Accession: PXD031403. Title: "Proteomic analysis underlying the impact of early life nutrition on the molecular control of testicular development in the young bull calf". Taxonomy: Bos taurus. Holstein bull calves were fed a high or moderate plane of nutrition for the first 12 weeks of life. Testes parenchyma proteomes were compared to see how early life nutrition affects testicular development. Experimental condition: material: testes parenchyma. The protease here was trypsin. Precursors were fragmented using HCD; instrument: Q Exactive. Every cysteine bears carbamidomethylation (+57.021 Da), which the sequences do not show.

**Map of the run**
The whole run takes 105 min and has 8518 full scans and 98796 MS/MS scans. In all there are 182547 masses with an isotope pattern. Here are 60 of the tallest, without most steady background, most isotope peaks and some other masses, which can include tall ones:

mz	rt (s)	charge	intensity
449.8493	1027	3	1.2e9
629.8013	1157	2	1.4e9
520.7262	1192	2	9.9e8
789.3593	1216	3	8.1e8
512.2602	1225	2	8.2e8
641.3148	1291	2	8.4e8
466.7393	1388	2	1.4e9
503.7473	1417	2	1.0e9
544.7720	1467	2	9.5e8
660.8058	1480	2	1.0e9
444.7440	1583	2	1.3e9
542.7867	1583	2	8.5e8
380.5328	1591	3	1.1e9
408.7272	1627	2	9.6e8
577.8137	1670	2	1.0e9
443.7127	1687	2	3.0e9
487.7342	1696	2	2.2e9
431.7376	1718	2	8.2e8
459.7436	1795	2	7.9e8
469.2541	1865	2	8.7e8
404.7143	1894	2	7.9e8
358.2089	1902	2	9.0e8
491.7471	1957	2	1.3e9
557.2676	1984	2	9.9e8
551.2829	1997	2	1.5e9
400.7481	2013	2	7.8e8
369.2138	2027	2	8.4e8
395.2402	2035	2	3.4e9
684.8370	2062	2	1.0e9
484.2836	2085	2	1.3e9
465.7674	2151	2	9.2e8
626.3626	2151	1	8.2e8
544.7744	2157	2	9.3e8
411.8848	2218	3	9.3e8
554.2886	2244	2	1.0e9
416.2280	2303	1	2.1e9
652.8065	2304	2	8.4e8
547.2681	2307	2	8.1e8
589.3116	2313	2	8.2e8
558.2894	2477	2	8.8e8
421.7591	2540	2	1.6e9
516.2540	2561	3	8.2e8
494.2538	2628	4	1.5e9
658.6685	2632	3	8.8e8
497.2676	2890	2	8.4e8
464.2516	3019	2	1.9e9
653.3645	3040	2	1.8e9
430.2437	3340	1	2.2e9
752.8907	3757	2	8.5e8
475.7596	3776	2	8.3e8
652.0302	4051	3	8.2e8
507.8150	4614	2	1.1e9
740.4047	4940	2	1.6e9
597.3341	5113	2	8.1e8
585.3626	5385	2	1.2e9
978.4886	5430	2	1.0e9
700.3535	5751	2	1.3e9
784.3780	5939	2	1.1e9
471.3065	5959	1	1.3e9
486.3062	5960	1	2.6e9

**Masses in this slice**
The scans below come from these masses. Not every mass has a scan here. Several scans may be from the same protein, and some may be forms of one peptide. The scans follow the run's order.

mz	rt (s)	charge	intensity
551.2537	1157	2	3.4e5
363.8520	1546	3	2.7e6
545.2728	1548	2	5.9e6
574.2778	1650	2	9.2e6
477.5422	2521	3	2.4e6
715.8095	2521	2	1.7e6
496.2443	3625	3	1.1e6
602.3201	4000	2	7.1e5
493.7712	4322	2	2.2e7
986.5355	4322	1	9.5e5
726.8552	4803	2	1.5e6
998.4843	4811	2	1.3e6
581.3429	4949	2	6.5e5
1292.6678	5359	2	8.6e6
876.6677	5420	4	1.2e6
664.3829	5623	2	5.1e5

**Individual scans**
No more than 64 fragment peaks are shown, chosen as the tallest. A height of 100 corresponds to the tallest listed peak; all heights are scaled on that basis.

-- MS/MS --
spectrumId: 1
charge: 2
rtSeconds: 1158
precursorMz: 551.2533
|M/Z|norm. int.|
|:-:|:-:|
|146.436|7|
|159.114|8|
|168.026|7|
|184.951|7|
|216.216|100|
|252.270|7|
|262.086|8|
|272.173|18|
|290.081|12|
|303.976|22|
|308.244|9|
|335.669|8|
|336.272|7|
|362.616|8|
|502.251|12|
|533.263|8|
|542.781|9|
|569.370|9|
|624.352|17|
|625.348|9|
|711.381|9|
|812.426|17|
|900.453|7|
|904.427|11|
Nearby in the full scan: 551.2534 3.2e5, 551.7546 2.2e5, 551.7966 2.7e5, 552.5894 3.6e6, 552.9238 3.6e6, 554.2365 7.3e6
Candidate sequences: {"CETSPPASPR": "fairly high, 90%"}
Protein: PTPRF interacting protein alpha 1 (PPFIA1, F1MD37)
Labelled peaks:
y(2) 272.173
y(6) 624.352
y(7) 711.381
y(8) 812.426
b(2) 290.081
a(2) 262.086

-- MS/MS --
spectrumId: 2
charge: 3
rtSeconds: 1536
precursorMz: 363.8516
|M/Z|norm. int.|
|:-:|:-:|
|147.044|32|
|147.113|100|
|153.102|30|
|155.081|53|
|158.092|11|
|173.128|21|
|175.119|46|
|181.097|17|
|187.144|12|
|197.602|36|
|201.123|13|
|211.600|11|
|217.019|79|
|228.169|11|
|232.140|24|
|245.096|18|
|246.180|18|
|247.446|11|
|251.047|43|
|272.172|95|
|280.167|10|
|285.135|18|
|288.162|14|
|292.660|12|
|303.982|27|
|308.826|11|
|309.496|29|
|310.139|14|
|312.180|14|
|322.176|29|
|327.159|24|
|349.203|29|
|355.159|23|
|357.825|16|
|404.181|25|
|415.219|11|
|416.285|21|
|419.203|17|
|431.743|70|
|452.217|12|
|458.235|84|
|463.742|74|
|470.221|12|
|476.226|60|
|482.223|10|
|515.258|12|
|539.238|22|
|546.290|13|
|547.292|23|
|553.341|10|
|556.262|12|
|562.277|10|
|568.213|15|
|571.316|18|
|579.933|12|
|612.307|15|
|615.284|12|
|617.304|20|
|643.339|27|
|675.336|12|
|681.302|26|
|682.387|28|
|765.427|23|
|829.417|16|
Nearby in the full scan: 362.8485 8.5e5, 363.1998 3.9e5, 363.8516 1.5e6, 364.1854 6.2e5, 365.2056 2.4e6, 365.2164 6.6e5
Candidate sequences: {"YPM(ox)EHGIVK": "high, 99%"}
Protein: Beta-centractin (ACTR1A, A0AAA9TK37)
Labelled peaks:
y(1) 147.113
y(2) 246.180
y(4) 416.285
y(5) 553.341
y(6) 682.387
y(7) 829.417
y(7)++ 415.219
y(8)++ 463.742
y(8)+++ 309.496
y(2)-H2O 228.169
y(7)-CH4SO 765.427
y(8)-CH4SO++ 431.743

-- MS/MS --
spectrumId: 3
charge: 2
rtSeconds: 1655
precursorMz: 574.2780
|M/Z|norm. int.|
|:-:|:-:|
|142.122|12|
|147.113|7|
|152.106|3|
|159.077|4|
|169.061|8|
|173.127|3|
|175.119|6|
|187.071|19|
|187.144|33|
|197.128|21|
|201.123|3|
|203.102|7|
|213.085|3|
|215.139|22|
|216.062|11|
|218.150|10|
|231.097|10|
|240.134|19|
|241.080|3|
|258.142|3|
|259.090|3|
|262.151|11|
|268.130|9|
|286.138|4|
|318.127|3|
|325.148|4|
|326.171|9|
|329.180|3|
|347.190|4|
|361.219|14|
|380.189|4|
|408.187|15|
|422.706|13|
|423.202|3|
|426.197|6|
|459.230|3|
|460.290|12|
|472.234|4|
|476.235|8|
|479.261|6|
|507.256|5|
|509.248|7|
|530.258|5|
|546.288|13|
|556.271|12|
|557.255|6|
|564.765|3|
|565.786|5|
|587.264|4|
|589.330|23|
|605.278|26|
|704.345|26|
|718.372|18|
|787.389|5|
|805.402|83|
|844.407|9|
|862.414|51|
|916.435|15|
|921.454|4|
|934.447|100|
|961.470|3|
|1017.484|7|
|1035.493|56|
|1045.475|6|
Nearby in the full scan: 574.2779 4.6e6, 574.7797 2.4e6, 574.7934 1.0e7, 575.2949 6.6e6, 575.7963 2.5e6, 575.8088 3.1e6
Candidate sequences: {"EGVGTVEEEAK": "high, 99%"}
Protein: SWI/SNF related, matrix associated, actin dependent regulator of chromatin subfamily c member 2 (SMARCC2, F1N4N6)
Labelled peaks:
y(1) 147.113
y(2) 218.150
y(3) 347.190
y(4) 476.235
y(5) 605.278
y(6) 704.345
y(8) 862.414
b(2) 187.071
b(3) 286.138
y(2)-NH3 201.123
y(3)-H2O 329.180
y(5)-H2O 587.264
y(7)-H2O 787.389
y(8)-H2O 844.407
y(8)-H2O++ 422.706
y(8)-NH3++ 423.202
y(9)-H2O++ 472.234
b(2)-H2O 169.061
b(3)-H2O 268.130
b(4)-H2O 325.148
b(5)-H2O 426.197
a(2) 159.077
a(3) 258.142
Probable second peptide in the scan: ITESEEVVSR, charge 2, m/z 574.79; its peaks: y(1) 175.119, b(2) 215.139, y(2) 262.151, y(3) 361.219, y(4) 460.290, y(5) 589.330, y(6) 718.372, y(7) 805.402, y(8) 934.447, y(9) 1035.493

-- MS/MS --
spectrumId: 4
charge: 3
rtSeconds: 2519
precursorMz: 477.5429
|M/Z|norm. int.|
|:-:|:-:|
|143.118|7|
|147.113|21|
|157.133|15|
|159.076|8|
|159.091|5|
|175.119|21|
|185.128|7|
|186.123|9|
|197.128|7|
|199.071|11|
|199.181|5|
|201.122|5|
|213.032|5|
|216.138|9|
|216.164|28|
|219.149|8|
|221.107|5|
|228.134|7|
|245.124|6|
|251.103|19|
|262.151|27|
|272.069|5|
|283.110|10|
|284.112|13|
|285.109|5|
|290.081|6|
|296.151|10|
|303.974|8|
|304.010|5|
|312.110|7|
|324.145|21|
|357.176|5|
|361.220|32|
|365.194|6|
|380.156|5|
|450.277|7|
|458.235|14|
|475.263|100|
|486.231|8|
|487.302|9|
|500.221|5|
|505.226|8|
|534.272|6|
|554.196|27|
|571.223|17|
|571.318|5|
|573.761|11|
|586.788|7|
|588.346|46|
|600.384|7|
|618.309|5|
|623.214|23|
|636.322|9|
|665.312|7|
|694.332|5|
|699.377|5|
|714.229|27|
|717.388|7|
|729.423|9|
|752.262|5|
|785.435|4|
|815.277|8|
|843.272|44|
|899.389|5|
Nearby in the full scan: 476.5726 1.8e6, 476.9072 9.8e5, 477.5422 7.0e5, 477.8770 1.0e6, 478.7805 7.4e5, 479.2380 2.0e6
Candidate sequences: {"HWDDCELNVSR": "high, 99%"}
Protein: Histidine-rich glycoprotein (BTHRG, Q9BGU1)
Labelled peaks:
y(1) 175.119
y(2) 262.151
y(3) 361.220
y(4) 475.263
y(5) 588.346
y(6) 717.388
b(2) 324.145
b(4) 554.196
b(5) 714.229
b(6) 843.272
y(2)-NH3 245.124
y(4)-NH3 458.235
y(5)-NH3 571.318
y(6)-H2O 699.377
a(2) 296.151
a(6) 815.277
internal-LN 228.134
internal-CE-H2O 272.069
internal-CE 290.081
internal-ELN 357.176
imm W 159.091

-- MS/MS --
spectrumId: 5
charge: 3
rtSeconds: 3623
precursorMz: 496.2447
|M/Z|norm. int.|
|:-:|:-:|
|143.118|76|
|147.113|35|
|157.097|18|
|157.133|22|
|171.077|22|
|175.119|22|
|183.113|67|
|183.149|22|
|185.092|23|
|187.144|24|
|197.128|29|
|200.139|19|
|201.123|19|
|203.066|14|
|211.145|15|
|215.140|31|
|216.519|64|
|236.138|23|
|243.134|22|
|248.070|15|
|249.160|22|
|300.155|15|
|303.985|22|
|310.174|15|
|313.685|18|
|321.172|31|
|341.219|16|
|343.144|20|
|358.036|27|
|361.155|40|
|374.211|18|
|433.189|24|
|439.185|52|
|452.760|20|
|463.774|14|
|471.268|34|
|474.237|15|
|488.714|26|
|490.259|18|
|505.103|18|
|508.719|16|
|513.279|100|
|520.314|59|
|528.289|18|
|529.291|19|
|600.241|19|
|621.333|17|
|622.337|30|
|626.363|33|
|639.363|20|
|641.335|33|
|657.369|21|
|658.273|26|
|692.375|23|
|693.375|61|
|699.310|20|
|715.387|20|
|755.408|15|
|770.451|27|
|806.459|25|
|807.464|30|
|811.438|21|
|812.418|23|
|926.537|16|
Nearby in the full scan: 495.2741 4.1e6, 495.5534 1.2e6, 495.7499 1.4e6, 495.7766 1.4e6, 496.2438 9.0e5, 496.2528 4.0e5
Candidate sequences: {"CSLLEEELGATHK": "high, 99%"}
Protein: PTPRF interacting protein alpha 1 (PPFIA1, F1MD37)
Labelled peaks:
y(1) 147.113
y(5) 513.279
y(6) 626.363
y(6)++ 313.685
y(7) 755.408
b(2) 248.070
b(3) 361.155
b(4) 474.237
b(3)-H2O 343.144

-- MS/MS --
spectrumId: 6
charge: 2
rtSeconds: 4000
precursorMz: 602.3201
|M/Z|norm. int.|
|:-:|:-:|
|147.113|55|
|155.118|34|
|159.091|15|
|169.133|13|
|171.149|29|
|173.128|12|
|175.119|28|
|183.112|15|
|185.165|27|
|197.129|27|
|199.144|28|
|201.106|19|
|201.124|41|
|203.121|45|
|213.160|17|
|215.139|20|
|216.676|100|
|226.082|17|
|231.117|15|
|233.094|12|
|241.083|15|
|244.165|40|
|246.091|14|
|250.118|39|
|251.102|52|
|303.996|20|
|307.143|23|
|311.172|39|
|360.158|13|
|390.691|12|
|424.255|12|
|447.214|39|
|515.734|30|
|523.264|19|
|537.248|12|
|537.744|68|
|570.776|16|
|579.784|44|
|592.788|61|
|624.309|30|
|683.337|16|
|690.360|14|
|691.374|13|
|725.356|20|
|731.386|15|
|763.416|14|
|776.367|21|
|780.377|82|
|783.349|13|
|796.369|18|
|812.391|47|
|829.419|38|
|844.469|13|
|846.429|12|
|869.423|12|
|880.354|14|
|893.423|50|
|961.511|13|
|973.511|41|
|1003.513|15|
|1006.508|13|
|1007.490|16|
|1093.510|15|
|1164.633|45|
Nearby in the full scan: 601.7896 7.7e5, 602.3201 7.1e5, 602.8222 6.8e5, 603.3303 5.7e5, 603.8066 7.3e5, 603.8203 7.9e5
Candidate sequences: {"VMELQEVIDK": "high, 98%"}
Protein: PTPRF interacting protein alpha 1 (PPFIA1, F1MD37)
Labelled peaks:
y(1) 147.113
y(6) 731.386
y(7) 844.469
y(8) 973.511
b(2) 231.117
b(3) 360.158
b(7) 829.419
b(7)-NH3 812.391
a(2) 203.121

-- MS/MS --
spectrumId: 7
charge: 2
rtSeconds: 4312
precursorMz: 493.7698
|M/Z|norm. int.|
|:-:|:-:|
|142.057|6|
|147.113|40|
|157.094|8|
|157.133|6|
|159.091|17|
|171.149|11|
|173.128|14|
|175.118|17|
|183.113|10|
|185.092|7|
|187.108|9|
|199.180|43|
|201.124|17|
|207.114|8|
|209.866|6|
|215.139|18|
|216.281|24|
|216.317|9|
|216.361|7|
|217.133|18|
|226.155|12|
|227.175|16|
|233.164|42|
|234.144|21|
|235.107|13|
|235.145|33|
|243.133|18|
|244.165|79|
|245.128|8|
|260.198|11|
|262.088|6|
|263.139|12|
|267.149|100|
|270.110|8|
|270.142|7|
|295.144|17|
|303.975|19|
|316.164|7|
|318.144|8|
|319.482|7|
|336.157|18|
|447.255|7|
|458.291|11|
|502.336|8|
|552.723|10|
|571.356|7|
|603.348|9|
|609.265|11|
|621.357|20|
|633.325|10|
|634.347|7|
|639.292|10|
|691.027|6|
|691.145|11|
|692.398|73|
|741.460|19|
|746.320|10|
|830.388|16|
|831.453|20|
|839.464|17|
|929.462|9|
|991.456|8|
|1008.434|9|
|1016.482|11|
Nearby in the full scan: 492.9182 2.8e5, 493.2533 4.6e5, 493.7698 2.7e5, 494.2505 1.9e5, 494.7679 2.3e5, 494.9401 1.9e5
Candidate sequences: {"FFAYTLPK": "high, 99%"}
Protein: Histidine-rich glycoprotein (BTHRG, Q9BGU1)
Labelled peaks:
y(1) 147.113
y(2) 244.165
y(5) 621.357
y(6) 692.398
y(7) 839.464
b(2) 295.144
y(2)-H2O 226.155
y(5)-H2O 603.348
a(2) 267.149
internal-AYT-H2O 318.144
internal-AYT 336.157

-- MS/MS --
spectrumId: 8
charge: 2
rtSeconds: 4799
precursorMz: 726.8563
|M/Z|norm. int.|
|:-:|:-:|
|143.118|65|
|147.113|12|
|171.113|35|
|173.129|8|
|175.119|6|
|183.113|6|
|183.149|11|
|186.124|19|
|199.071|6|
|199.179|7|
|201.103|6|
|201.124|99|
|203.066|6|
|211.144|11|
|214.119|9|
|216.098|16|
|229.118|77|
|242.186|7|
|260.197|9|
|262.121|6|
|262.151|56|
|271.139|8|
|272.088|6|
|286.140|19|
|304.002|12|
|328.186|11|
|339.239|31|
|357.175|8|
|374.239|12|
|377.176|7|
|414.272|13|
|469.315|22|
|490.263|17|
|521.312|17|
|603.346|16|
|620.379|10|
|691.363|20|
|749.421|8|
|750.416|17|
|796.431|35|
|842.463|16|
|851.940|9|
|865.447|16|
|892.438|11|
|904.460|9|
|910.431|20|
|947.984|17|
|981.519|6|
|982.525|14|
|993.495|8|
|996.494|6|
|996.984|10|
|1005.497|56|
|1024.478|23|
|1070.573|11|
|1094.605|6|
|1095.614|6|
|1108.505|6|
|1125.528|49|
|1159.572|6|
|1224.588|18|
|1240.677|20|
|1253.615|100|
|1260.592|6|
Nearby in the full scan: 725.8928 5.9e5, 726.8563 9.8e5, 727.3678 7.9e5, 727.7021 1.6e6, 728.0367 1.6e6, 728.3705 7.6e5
Candidate sequences: {"DIVTN(deam)CEVFNLK": "low, 60%"}
Protein: Histidine-rich glycoprotein (BTHRG, Q9BGU1), if the peptide is right
Labelled peaks:
y(1) 147.113
y(2) 260.197
y(3) 374.239
y(4) 521.312
y(5) 620.379
y(6) 749.421
y(8) 1024.478
y(9) 1125.528
y(10) 1224.588
b(2) 229.118
b(3) 328.186
y(2)-H2O 242.186
y(5)-NH3 603.346
y(9)-NH3 1108.505
a(2) 201.124

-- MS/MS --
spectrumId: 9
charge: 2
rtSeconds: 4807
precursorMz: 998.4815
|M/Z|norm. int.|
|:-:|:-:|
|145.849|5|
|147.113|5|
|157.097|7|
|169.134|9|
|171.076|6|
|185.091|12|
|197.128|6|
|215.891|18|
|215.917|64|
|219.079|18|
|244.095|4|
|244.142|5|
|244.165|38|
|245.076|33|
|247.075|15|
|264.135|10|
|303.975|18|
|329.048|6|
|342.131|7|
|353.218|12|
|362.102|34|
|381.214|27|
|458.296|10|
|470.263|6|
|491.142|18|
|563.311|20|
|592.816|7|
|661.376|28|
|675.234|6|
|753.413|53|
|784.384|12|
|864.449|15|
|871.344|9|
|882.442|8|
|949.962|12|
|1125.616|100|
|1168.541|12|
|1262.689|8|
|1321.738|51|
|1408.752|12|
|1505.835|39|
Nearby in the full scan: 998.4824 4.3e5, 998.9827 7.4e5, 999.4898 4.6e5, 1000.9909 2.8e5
Candidate sequences: {"DMDEPSPVPNVEEVTLPK": "high, 99%"}
Protein: SWI/SNF related, matrix associated, actin dependent regulator of chromatin subfamily c member 2 (SMARCC2, F1N4N6)
Labelled peaks:
y(1) 147.113
y(2) 244.165
y(4) 458.296
y(10) 1125.616
y(10)++ 563.311
y(12) 1321.738
y(12)++ 661.376
y(13) 1408.752
y(14) 1505.835
y(14)++ 753.413
b(2) 247.075
b(3) 362.102
b(4) 491.142
b(6) 675.234
b(8) 871.344
a(2) 219.079
internal-PS-CO 157.097
internal-PV-CO 169.134
internal-PS 185.091
internal-PV 197.128
internal-DE 245.076
internal-DEP 342.131
internal-PSPV 381.214

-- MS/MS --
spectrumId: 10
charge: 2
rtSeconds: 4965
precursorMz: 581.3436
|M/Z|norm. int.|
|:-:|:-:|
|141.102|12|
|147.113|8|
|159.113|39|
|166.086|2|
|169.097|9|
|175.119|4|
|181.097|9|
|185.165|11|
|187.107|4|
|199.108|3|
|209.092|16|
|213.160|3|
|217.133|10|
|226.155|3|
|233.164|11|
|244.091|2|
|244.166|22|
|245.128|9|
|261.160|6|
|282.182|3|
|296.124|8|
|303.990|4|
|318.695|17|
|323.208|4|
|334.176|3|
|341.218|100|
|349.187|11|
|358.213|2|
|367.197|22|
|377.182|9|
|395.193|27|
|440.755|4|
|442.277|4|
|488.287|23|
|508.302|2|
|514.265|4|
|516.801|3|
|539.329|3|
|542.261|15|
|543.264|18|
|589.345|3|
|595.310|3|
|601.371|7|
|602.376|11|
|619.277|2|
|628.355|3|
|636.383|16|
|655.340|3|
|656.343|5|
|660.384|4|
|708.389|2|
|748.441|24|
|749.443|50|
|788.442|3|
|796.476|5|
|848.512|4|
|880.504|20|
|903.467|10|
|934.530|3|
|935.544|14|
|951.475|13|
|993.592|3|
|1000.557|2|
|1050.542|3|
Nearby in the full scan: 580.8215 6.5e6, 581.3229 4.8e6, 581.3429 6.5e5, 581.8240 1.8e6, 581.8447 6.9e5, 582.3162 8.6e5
Candidate sequences: {"APLPFPPPGLR": "fairly high, 90%"}
Protein: Histidine-rich glycoprotein (BTHRG, Q9BGU1)
Labelled peaks:
y(1) 175.119
y(4) 442.277
y(5) 539.329
y(6) 636.383
y(6)++ 318.695
y(8) 880.504
y(8)++ 440.755
y(9) 993.592
b(2) 169.097
b(3) 282.182
a(2) 141.102

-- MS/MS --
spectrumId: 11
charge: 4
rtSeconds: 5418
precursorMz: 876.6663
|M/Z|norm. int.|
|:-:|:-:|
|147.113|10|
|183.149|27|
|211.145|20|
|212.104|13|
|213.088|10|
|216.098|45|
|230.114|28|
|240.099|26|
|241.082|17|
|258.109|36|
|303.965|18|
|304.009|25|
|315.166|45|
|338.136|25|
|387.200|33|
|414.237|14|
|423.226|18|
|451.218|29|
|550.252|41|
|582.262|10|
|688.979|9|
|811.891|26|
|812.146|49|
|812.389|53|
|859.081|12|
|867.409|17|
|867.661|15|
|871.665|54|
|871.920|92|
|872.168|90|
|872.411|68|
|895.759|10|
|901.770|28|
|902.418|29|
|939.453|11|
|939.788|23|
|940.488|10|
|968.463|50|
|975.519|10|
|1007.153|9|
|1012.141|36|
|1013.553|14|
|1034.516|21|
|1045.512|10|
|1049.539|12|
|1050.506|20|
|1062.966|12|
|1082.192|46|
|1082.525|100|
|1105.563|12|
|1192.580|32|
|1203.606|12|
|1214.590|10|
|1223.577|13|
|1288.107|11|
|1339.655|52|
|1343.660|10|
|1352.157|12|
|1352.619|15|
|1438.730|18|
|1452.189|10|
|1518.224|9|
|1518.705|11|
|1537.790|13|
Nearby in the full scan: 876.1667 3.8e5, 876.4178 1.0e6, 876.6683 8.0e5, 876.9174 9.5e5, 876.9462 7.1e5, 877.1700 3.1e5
Candidate sequences: unassigned
Some peaks fit a peptide that may have been co-isolated: SQVVFSAEELIYPDR, charge 2, m/z 876.94; its peaks: b(2) 216.098, b(3) 315.166, y(3) 387.200, b(4) 414.237, y(8) 1034.516, y(10) 1192.580, y(11) 1339.655, y(12) 1438.730, y(13) 1537.790

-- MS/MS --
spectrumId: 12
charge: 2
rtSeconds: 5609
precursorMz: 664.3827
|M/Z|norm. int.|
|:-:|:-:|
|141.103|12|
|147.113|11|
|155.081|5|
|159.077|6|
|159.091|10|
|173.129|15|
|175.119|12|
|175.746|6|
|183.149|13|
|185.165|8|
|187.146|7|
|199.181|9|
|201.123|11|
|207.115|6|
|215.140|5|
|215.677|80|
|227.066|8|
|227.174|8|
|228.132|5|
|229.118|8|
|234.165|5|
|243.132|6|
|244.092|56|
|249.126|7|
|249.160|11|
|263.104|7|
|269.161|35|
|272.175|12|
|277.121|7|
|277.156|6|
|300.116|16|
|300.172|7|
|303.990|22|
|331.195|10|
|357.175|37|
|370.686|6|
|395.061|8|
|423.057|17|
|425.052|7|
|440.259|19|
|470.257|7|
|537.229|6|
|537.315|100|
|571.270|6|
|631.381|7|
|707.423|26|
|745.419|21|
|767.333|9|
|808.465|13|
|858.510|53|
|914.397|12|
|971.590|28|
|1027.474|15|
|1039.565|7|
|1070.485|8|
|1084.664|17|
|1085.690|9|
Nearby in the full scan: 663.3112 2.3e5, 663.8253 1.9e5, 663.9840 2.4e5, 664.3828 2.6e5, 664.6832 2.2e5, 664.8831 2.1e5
Candidate sequences: {"DQLILNLETLR": "high, 99%"}
Protein: PTPRF interacting protein alpha 1 (PPFIA1, F1MD37)
Labelled peaks:
y(1) 175.119
y(5) 631.381
y(6) 745.419
y(7) 858.510
y(8) 971.590
y(9) 1084.664
b(2) 244.092
b(3) 357.175
b(4) 470.257
b(2)-NH3 227.066

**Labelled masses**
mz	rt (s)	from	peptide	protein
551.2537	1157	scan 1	CETSPPASPR	PPFIA1
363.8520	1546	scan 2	YPM(ox)EHGIVK	ACTR1A
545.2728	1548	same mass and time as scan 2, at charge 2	YPM(ox)EHGIVK	ACTR1A
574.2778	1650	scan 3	EGVGTVEEEAK	SMARCC2
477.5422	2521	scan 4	HWDDCELNVSR	BTHRG
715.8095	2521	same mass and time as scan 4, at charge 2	HWDDCELNVSR	BTHRG
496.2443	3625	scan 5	CSLLEEELGATHK	PPFIA1
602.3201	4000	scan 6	VMELQEVIDK	PPFIA1
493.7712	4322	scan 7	FFAYTLPK	BTHRG
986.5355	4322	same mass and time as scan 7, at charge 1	FFAYTLPK	BTHRG
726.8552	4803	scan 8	DIVTN(deam)CEVFNLK (uncertain)	BTHRG, if the peptide is right
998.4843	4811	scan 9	DMDEPSPVPNVEEVTLPK	SMARCC2
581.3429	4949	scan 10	APLPFPPPGLR	BTHRG
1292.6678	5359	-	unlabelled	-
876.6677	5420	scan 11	unlabelled	-
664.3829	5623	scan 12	DQLILNLETLR	PPFIA1

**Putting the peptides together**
- Scans 1, 5, 6 and 12: 4 peptides of PTPRF interacting protein alpha 1 (PPFIA1, F1MD37). These scans cover residues 189-201, 252-261, 523-533 and 763-772 of its 1227 residues.
- Scans 3 and 9: 2 peptides of SWI/SNF related, matrix associated, actin dependent regulator of chromatin subfamily c member 2 (SMARCC2, F1N4N6). These scans cover residues 342-359 and 777-787 of its 1212 residues.
- Scans 4, 7 and 10: 3 peptides of Histidine-rich glycoprotein (BTHRG, Q9BGU1). These scans cover residues 88-98, 319-329 and 539-546 of its 546 residues. Scan 8 may belong here too.